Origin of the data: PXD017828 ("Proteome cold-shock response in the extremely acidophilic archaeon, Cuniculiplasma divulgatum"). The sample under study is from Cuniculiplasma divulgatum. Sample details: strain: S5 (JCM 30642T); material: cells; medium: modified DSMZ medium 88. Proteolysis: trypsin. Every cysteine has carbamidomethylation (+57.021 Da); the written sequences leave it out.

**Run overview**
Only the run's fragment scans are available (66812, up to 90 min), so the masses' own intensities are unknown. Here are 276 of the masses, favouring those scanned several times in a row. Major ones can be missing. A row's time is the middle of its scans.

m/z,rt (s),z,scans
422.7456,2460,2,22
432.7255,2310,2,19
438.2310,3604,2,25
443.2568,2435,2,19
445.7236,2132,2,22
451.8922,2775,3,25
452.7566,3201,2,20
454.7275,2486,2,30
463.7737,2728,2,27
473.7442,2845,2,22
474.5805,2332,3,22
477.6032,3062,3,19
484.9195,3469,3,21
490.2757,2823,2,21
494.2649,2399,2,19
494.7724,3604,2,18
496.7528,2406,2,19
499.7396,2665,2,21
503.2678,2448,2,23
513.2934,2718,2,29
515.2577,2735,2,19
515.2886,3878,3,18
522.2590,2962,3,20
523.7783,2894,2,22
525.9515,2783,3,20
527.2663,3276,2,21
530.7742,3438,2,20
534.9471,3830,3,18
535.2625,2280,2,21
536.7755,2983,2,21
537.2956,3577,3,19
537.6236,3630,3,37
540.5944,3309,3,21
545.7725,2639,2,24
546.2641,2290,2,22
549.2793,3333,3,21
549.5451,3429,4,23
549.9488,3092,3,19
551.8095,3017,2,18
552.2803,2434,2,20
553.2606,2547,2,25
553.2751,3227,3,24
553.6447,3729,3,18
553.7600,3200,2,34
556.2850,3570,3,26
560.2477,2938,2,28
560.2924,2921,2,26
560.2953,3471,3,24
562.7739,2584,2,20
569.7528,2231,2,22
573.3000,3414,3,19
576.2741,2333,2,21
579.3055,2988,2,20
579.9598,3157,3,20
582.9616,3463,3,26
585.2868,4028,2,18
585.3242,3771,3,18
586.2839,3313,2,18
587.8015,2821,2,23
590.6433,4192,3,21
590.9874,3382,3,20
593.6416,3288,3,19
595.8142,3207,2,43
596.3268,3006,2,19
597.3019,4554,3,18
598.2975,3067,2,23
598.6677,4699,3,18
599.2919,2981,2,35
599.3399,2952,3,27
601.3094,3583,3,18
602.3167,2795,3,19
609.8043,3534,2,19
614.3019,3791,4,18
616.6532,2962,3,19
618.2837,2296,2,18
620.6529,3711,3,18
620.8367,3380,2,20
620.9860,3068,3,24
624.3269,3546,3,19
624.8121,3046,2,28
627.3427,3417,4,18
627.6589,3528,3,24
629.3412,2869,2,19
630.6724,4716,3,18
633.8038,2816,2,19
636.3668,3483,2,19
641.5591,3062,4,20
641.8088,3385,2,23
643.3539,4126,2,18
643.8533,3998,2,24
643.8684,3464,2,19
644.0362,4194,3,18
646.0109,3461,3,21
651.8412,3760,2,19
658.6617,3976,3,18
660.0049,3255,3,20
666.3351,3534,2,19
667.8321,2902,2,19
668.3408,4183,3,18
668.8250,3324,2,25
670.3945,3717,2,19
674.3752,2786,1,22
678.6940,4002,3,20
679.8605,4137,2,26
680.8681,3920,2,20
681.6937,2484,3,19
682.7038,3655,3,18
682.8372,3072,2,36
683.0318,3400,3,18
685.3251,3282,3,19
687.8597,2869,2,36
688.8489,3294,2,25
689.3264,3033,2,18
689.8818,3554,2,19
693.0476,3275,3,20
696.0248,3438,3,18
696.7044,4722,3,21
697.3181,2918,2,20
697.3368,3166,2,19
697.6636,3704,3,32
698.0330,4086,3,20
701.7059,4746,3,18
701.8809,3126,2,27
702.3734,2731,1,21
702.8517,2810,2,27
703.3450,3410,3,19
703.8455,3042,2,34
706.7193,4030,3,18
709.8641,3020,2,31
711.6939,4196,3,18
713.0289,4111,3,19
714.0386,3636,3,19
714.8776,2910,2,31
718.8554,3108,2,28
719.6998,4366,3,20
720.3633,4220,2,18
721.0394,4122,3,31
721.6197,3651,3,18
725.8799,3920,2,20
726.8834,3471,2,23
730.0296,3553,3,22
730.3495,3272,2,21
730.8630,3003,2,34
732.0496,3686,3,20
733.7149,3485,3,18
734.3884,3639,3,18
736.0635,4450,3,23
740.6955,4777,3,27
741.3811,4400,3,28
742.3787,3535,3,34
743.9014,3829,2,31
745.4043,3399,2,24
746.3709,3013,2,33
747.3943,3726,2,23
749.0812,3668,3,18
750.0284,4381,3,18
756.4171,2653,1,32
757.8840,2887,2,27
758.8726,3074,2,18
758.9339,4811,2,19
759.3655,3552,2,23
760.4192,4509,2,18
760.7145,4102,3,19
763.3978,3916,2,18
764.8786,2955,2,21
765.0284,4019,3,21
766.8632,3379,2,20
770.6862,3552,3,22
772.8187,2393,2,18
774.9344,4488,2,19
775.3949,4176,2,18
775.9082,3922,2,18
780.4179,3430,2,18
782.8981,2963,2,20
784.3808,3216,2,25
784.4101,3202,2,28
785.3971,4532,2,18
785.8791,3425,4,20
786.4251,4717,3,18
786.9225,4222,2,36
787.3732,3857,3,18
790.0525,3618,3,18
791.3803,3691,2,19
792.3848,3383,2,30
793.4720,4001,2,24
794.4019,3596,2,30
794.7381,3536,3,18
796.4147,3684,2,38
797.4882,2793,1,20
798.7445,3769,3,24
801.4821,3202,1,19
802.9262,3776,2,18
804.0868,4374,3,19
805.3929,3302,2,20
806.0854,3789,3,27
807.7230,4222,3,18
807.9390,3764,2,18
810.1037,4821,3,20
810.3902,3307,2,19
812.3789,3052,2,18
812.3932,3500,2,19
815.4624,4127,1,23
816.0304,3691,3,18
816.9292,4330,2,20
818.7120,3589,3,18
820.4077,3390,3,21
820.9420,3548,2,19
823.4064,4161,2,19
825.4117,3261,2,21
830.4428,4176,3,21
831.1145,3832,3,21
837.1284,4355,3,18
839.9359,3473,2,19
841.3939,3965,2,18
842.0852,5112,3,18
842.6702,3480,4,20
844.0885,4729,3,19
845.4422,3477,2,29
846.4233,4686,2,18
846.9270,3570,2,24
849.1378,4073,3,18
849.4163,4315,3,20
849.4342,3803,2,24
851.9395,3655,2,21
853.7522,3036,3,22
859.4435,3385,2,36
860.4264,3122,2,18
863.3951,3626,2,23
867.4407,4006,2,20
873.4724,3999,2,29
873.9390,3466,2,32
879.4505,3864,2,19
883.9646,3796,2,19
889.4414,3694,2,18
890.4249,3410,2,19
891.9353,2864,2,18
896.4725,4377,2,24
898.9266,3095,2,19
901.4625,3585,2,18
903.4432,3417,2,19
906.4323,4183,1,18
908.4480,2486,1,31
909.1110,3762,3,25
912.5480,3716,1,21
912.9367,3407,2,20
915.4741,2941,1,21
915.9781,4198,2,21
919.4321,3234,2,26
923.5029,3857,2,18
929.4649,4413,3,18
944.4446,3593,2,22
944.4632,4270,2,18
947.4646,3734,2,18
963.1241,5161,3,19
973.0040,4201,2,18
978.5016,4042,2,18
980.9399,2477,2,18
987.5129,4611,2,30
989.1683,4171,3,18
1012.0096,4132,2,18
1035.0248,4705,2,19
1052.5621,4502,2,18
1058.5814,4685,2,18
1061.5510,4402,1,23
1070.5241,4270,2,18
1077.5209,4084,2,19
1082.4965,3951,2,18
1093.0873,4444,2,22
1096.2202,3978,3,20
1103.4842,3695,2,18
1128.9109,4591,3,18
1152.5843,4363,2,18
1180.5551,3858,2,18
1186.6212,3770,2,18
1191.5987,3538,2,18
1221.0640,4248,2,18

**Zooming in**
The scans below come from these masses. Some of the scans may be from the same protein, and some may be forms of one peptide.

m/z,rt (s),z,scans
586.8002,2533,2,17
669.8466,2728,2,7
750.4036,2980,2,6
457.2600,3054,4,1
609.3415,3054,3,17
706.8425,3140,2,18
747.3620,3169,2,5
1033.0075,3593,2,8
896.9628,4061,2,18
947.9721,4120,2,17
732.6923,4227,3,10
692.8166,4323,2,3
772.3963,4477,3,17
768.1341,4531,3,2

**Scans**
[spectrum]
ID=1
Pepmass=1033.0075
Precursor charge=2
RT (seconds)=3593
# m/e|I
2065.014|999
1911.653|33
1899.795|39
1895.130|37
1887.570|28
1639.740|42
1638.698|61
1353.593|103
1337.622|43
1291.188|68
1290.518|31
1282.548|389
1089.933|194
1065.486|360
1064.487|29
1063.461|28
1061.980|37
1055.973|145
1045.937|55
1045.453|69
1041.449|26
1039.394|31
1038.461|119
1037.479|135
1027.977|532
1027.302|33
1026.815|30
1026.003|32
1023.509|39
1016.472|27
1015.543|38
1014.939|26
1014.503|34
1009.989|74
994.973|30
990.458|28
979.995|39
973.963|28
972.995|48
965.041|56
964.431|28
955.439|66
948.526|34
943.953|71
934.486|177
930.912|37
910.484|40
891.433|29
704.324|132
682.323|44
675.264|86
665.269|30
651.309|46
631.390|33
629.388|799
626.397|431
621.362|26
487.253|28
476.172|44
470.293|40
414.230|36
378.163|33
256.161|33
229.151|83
Ion assignments: 2065.014 = p | 1337.622 = y11 | 910.484 = b9-H2O
Candidate: AVVSEEISIDQINEAYER (prob. 60%)

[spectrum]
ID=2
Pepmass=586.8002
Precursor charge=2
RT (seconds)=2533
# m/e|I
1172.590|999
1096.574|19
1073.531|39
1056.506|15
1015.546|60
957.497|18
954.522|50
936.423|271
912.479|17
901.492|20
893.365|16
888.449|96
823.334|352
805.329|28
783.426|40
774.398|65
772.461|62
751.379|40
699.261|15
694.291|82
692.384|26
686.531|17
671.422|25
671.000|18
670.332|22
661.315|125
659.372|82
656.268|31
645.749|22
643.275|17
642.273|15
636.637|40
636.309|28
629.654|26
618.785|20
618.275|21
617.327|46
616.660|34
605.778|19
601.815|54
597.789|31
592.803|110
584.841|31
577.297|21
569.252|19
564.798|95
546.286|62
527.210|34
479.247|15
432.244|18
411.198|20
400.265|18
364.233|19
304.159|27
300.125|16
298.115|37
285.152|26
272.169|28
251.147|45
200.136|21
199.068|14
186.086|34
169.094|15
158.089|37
Ion assignments: 1172.590 = p | 661.315 = y5 | 888.449 = y7 | 774.398 = y6 | 546.286 = y4 | 1073.531 = y9 | 158.089 = y1-NH3 | 304.159 = y2 | 285.152 = b3 | 1056.506 = y9-NH3
Candidate: VGQNLDIEER (prob. 90%)

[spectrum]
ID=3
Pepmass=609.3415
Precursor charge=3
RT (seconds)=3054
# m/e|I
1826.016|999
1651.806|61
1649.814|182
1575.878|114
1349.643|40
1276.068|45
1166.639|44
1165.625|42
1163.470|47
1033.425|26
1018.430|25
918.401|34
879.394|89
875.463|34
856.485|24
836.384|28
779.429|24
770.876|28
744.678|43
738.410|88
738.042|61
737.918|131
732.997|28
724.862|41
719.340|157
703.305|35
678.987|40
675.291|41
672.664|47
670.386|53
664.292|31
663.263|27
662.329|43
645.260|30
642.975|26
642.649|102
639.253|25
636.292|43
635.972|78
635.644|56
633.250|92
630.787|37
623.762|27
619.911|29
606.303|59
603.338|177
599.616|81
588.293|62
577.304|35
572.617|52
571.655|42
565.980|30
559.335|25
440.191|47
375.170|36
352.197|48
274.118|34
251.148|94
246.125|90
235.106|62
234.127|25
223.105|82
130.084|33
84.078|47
Ion assignments: 1826.016 = p | 603.338 = p-H2O(3+) | 737.918 = y14(2+) | 1575.878 = y15 | 251.148 = b2 | 352.197 = b3 | 1165.625 = y11 | 559.335 = y5 | 779.429 = y15-H2O(2+) | 856.485 = y8-H2O
Candidate: LHTPIVPGHEVSGIIEK (prob. 90%)

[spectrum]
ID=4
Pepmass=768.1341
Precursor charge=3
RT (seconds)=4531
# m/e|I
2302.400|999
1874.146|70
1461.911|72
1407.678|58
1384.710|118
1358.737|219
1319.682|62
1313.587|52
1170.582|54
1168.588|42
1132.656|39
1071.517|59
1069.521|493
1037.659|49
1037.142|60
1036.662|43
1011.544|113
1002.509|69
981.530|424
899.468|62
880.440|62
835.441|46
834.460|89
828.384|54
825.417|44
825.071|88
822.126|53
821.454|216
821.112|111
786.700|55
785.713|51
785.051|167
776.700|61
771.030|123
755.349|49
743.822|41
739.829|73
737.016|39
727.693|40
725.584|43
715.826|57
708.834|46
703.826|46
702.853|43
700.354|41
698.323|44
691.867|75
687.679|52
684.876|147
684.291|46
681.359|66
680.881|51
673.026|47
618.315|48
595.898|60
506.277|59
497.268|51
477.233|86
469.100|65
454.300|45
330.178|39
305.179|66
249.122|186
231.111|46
Ion assignments: 2302.400 = p | 1461.911 = y14 | 1874.146 = y18 | 595.898 = y11(2+) | 1036.662 = y20(2+)
Candidate: MVVVGNLKPSSPPLQLGVLILK (prob. 60%)

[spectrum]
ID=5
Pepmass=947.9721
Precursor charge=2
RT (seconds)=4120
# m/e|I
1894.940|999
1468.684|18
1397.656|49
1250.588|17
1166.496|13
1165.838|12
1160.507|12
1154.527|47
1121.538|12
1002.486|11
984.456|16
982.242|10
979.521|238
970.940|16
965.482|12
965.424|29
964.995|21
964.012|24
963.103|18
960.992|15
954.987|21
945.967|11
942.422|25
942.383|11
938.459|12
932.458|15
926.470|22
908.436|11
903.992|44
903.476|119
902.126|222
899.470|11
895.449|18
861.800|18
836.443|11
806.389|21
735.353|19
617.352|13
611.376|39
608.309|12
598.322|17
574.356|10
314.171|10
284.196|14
Ion assignments: 1894.940 = p | 1397.656 = y13 | 806.389 = y8 | 735.353 = y7 | 1468.684 = y14 | 1250.588 = y12 | 1121.538 = y11 | 314.171 = b3
Candidate: EAILAFEESVASASDIDK (prob. 90%)

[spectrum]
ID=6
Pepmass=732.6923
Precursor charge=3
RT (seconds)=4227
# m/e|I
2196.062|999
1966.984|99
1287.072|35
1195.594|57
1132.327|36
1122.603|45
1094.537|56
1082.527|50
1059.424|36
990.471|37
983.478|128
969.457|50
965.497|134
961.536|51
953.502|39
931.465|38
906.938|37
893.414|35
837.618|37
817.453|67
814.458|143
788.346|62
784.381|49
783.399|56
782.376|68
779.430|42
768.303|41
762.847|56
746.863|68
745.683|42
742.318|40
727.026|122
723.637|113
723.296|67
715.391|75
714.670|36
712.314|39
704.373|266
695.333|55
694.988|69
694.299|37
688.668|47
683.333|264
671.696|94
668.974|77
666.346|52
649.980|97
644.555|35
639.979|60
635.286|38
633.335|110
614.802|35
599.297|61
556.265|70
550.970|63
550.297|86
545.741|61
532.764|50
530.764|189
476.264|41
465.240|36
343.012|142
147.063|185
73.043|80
Ion assignments: 2196.062 = p | 704.373 = y7 | 983.478 = y19(2+) | 727.026 = p-NH3(3+) | 633.335 = y6 | 746.863 = b14(2+) | 782.376 = b15(2+) | 817.453 = y8 | 1122.603 = y11
Candidate: VMGDDDVKDVASFLANSGLSR (prob. 90%)

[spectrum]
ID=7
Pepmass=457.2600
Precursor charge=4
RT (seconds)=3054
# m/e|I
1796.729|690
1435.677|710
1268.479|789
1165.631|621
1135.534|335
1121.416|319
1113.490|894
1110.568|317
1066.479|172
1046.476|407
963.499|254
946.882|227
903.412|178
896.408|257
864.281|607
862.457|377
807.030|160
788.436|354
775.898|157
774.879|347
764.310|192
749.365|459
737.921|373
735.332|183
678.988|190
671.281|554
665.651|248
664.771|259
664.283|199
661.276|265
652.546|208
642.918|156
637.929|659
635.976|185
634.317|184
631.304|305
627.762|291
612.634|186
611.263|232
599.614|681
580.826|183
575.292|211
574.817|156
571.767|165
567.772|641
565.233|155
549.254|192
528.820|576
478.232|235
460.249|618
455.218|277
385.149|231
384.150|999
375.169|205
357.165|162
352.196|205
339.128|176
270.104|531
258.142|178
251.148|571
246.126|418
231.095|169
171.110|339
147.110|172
The same neutral mass as scan 3, in a different charge state and at about the same time. Shared peaks include that scan's b2, b3, y11 and y14(2+).
Ion assignments: 1165.631 = y11 | 251.148 = b2 | 737.921 = y14(2+) | 788.436 = y15(2+) | 352.196 = b3 | 258.142 = y2-H2O | 147.110 = y1
Candidate: LHTPIVPGHEVSGIIEK (prob. 60%)

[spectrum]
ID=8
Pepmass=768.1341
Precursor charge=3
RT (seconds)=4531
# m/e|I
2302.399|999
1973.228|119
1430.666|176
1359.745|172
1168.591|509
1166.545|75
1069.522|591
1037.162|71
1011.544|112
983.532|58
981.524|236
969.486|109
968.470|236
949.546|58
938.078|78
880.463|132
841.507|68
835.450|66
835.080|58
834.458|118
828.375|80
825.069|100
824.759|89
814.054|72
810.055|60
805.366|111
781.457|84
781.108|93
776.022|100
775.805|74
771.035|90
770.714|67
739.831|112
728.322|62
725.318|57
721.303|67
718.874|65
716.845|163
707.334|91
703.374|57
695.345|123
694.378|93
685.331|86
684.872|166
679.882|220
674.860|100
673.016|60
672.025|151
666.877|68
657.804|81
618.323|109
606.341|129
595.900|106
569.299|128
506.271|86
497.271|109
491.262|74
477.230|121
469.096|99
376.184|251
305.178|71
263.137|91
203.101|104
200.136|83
Ion assignments: 2302.399 = p | 1973.228 = y19 | 595.900 = y11(2+) | 841.507 = b8
Candidate: MVVVGNLKPSSPPLQLGVLILK (prob. 60%)

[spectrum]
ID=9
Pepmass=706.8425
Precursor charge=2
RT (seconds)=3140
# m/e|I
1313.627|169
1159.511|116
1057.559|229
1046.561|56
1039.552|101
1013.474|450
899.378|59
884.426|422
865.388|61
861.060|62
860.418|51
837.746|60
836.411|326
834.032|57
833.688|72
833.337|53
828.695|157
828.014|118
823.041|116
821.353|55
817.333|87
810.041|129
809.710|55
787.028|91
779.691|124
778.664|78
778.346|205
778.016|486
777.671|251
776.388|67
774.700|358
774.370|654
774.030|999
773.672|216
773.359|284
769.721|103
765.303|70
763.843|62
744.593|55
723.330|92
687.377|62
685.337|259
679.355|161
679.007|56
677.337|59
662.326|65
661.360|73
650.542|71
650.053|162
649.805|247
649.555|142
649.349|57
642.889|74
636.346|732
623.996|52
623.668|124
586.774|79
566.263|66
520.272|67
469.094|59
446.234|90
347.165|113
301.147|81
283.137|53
Ion assignments: 1013.474 = y8 | 884.426 = y7 | 1313.627 = y12 | 347.165 = y3 | 446.234 = y4 | 301.147 = b4 | 283.137 = b4-H2O
Candidate: VGSGVEYFQVGDR (prob. 90%)

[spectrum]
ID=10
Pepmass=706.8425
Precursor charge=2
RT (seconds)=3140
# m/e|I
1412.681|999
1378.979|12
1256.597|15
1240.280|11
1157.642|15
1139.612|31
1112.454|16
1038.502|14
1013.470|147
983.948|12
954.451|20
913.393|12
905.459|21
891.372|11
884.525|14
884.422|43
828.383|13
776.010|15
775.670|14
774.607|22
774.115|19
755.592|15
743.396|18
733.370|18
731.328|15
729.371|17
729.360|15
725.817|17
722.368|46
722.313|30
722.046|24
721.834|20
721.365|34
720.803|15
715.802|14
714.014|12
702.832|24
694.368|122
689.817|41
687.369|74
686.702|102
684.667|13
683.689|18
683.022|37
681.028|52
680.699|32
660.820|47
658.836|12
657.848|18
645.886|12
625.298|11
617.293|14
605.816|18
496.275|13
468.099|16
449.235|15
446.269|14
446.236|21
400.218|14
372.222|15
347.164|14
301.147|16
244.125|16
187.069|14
Same precursor as scan 9 and at about the same time. Recurring here: scan 9's b4, y3, y4, y7 and y8.
Ion assignments: 1412.681 = p | 1013.470 = y8 | 884.422 = y7 | 721.365 = y6 | 446.236 = y4 | 244.125 = b3 | 301.147 = b4 | 372.222 = a5 | 1256.597 = y11 | 347.164 = y3 | 400.218 = b5
Candidate: VGSGVEYFQVGDR (prob. 90%)

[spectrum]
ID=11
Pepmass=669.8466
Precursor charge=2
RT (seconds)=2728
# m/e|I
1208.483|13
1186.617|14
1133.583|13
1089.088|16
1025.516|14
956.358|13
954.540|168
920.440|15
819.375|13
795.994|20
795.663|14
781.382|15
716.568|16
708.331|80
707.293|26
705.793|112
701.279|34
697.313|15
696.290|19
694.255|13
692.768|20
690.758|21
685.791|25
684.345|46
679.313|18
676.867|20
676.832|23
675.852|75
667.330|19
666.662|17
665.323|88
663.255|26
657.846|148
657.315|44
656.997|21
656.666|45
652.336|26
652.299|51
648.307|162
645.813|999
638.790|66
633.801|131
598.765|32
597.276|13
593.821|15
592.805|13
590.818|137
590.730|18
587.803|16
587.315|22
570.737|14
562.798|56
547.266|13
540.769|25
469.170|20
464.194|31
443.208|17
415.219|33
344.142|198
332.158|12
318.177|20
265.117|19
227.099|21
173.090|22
Ion assignments: 954.540 = y9 | 590.818 = y11(2+) | 707.293 = b8-NH3
Candidate: GTPEPGANEVVLR (prob. 60%)

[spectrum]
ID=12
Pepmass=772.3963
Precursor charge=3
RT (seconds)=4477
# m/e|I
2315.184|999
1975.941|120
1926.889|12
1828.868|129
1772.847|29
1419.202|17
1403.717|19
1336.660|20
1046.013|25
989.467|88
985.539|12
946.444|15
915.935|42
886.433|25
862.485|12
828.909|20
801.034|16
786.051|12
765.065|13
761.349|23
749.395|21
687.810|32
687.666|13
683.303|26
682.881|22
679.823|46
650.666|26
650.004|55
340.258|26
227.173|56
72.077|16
Ion assignments: no assignments
Candidate: no confident match

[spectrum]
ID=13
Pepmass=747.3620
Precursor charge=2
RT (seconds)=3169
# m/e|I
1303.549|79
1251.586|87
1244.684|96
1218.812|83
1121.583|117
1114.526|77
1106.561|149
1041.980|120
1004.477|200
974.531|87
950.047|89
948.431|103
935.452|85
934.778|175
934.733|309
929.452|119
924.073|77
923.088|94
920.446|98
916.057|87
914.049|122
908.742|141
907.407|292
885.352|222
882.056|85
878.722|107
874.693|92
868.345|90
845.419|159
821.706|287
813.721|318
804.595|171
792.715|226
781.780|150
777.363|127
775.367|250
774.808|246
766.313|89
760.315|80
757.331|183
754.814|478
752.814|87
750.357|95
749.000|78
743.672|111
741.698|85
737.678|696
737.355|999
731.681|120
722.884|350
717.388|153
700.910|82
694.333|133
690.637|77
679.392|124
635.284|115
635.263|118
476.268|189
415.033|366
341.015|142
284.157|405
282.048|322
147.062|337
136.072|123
Ion assignments: no assignments
Candidate: unidentified

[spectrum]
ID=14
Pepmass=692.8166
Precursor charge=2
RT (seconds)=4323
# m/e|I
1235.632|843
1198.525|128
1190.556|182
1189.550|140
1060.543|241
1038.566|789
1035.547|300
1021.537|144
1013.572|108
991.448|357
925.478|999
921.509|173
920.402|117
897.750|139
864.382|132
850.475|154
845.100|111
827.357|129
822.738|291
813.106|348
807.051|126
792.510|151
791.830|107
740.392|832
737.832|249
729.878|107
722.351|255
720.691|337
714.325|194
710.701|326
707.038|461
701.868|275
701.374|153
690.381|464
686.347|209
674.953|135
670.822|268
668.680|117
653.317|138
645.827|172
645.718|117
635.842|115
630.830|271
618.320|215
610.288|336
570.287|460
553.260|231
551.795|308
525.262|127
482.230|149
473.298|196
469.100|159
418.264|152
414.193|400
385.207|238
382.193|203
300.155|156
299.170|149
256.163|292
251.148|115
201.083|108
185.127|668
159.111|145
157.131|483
Ion assignments: 159.111 = a2 | 1198.525 = y10
Candidate: SVEDMVDFMVGR (prob. 60%)

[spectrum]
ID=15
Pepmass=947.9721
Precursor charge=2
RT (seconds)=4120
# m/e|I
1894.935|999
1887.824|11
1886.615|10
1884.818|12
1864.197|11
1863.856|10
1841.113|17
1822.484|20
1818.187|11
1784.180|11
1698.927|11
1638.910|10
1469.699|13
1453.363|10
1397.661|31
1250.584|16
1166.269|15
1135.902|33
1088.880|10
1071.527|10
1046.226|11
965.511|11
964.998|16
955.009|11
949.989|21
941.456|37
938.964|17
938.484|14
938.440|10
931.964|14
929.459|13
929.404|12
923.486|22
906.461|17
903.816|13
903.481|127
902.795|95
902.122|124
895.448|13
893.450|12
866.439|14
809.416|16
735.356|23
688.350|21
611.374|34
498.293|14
Same precursor as scan 5 and at about the same time. The peaks in common include scan 5's y7, y12 and y13.
Ion assignments: 1894.935 = p | 1397.661 = y13 | 735.356 = y7 | 938.964 = p-H2O(2+) | 1250.584 = y12 | 498.293 = b5 | 1071.527 = b10-H2O
Candidate: EAILAFEESVASASDIDK (prob. 60%)

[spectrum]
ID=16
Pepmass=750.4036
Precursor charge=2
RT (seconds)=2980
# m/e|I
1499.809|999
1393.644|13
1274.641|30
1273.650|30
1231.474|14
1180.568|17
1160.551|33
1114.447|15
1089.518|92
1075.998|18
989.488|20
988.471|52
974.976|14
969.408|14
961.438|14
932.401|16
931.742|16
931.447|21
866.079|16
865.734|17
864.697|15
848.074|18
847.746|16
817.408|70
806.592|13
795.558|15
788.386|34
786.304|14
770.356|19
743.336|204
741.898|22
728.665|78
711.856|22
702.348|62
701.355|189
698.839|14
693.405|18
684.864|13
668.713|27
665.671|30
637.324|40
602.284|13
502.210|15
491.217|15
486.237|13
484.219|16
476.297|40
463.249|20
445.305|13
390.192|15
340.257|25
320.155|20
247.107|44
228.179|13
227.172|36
Ion assignments: 1499.809 = p | 1089.518 = y10 | 817.408 = y7 | 702.348 = y6-H2O | 988.471 = y9 | 637.324 = y12(2+) | 227.172 = b2 | 1160.551 = y11 | 1273.650 = y12 | 340.257 = b3 | 741.898 = p-NH3(2+) | 931.447 = y8 | 684.864 = y13-H2O(2+)
Candidate: IILATGNPEESSIR (prob. 90%)

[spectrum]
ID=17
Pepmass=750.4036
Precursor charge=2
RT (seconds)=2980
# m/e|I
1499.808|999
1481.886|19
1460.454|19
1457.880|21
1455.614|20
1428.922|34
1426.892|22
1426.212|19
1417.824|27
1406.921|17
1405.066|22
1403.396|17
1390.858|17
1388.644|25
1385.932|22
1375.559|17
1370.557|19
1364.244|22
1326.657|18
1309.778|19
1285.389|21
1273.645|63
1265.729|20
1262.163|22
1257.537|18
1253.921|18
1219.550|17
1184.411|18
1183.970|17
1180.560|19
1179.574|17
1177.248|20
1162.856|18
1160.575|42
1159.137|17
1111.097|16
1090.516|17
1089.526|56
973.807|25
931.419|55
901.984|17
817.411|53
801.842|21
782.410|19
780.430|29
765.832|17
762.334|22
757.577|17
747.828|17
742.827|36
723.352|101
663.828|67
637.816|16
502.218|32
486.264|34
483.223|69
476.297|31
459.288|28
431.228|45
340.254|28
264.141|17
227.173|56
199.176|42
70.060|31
Same precursor as scan 16 and at about the same time. The peaks in common include that scan's b2, b3, y7, y10, y11 and y12.
Ion assignments: 1499.808 = p | 1273.645 = y12 | 227.173 = b2 | 1089.526 = y10 | 817.411 = y7 | 1160.575 = y11 | 340.254 = b3
Candidate: IILATGNPEESSIR (prob. 90%)

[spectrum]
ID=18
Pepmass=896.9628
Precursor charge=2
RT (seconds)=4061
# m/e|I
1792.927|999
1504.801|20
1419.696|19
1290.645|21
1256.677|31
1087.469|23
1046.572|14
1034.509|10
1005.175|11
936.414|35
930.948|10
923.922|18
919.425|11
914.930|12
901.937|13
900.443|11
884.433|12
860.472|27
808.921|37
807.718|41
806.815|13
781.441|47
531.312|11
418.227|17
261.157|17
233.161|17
Ion assignments: 1792.927 = p | 860.472 = y7 | 1034.509 = b9
Candidate: NGEYVLKETGELVWR (prob. 60%)

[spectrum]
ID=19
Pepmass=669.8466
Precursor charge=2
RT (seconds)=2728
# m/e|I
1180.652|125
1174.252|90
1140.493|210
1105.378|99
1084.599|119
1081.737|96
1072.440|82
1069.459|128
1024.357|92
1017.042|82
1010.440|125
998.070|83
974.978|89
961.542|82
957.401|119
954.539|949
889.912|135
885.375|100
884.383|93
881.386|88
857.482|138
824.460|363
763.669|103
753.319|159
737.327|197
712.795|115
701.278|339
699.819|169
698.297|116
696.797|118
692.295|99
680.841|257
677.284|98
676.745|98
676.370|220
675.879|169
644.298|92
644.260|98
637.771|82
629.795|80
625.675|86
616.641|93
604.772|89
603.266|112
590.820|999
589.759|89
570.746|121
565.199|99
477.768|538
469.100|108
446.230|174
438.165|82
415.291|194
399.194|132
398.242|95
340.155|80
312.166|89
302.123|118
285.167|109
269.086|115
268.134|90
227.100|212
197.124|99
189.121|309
Ion assignments: 590.820 = y11(2+) | 954.539 = y9 | 477.768 = y9(2+) | 857.482 = y8 | 1180.652 = y11
Candidate: GTPEPGANEVVLR (prob. 90%)

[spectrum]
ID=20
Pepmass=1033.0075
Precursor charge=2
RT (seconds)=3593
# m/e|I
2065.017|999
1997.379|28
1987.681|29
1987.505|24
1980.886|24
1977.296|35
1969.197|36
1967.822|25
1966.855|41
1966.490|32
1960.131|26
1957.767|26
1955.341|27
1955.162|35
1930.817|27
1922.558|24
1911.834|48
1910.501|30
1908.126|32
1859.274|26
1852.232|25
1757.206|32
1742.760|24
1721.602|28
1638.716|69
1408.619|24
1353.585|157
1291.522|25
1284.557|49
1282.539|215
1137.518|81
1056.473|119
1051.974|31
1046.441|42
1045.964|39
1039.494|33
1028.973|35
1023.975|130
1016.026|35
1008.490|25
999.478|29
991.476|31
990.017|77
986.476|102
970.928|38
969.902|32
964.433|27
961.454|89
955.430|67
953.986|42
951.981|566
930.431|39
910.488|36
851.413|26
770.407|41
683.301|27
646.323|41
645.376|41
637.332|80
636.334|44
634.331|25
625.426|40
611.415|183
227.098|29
Ion assignments: 2065.017 = p | 1137.518 = y9 | 910.488 = b9-H2O
Candidate: AVVSEEISIDQINEAYER (prob. 60%)

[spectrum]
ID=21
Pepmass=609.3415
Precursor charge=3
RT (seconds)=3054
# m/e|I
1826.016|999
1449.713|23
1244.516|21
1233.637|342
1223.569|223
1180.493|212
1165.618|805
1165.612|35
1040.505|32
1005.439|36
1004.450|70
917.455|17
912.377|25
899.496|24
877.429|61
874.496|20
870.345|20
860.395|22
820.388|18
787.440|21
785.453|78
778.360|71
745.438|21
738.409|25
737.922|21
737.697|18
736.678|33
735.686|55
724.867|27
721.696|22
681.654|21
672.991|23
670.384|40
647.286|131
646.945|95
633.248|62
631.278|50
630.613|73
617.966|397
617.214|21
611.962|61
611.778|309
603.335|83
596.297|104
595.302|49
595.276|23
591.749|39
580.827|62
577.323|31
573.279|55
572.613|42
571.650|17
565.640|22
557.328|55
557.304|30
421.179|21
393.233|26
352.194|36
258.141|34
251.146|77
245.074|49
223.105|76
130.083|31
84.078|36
Same precursor as scan 3 and at about the same time. Shared peaks include scan 3's b2, b3, y11 and y14(2+).
Ion assignments: 1826.016 = p | 1165.618 = y11 | 603.335 = p-H2O(3+) | 251.146 = b2 | 352.194 = b3 | 258.141 = y2-H2O | 130.083 = y1-NH3 | 737.922 = y14(2+) | 745.438 = y7 | 874.496 = y8
Candidate: LHTPIVPGHEVSGIIEK (prob. 90%)

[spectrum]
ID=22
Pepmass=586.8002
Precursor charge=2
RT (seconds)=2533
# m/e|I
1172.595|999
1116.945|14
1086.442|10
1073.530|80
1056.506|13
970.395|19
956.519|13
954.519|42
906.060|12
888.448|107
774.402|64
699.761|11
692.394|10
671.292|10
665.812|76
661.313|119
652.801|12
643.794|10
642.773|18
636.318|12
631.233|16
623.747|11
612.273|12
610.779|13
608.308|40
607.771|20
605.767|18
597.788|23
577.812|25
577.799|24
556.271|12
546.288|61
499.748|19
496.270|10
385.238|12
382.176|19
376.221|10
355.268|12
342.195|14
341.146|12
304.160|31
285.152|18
The same precursor as scan 2 and at about the same time. Shared peaks include scan 2's b3, y2, y4, y5, y6, y7 and y9.
Ion assignments: 1172.595 = p | 661.313 = y5 | 888.448 = y7 | 1073.530 = y9 | 774.402 = y6 | 546.288 = y4 | 304.160 = y2 | 577.799 = p-H2O(2+) | 499.748 = y8-H2O(2+) | 382.176 = b4-NH3 | 285.152 = b3 | 1056.506 = y9-NH3
Candidate: VGQNLDIEER (prob. 99%)

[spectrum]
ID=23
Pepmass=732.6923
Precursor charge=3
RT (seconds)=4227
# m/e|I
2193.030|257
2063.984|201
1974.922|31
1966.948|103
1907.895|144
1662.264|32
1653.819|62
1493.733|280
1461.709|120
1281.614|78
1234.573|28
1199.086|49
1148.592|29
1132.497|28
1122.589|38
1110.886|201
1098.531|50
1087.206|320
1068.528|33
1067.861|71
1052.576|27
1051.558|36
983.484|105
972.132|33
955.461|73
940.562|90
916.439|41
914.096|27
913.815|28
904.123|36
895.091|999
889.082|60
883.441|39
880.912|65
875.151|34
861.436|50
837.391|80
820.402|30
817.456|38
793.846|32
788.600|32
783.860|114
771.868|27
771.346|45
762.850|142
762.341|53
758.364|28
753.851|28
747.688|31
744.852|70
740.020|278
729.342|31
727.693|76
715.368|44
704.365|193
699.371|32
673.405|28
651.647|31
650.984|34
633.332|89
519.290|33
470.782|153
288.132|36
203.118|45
The same precursor as scan 6 and at about the same time. Shared peaks include that scan's y6, y7, y8, y11 and y19(2+).
Ion assignments: 704.365 = y7 | 983.484 = y19(2+) | 633.332 = y6 | 1098.531 = p(2+) | 203.118 = a2 | 1122.589 = y11 | 817.456 = y8 | 1051.558 = y10 | 288.132 = b3 | 519.290 = y5
Candidate: VMGDDDVKDVASFLANSGLSR (prob. 90%)

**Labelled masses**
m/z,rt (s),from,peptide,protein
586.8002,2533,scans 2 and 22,VGQNLDIEER,Acryloyl-coenzyme A reductase (A0A1N5U3D7)
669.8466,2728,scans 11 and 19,GTPEPGANEVVLR,Acryloyl-coenzyme A reductase (A0A1N5U3D7)
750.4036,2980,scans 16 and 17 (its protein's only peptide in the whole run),IILATGNPEESSIR,Geranylgeranyl hydrogenase (A0A1N5SUG8) (rests on one peptide)
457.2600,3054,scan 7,LHTPIVPGHEVSGIIEK (uncertain),"Acryloyl-coenzyme A reductase (A0A1N5U3D7), if the peptide is right"
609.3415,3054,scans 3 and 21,LHTPIVPGHEVSGIIEK,Acryloyl-coenzyme A reductase (A0A1N5U3D7)
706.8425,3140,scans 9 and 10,VGSGVEYFQVGDR,Acryloyl-coenzyme A reductase (A0A1N5U3D7)
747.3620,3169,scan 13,no label,-
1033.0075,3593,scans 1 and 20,AVVSEEISIDQINEAYER (uncertain),"Acryloyl-coenzyme A reductase (A0A1N5U3D7), if the peptide is right"
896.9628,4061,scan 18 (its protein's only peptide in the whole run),NGEYVLKETGELVWR (uncertain),"Uncharacterized protein (A0A1N5S2P5), if the peptide is right (rests on one peptide)"
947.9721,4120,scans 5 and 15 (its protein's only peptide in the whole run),EAILAFEESVASASDIDK,3-hydroxyacyl-CoA dehydrogenase (A0A1N5U9Q8) (rests on one peptide)
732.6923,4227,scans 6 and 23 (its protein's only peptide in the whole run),VMGDDDVKDVASFLANSGLSR,Fused CBS and Zn ribbon domains protein (A0A1N5UH76) (rests on one peptide)
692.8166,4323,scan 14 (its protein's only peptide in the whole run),SVEDMVDFMVGR (uncertain),"ubiX, if the peptide is right (rests on one peptide)"
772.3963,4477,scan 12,no label,-
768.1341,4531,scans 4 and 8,MVVVGNLKPSSPPLQLGVLILK (uncertain),"Acryloyl-coenzyme A reductase (A0A1N5U3D7), if the peptide is right"

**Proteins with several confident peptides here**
- Scans 2, 3, 9, 10, 19, 21 and 22: 4 peptides of Acryloyl-coenzyme A reductase (CSP5_0778, A0A1N5U3D7). These scans cover residues 9-31 and 52-81 of its 337 residues. Scans 1, 4, 7, 8, 11 and 20 may belong here too.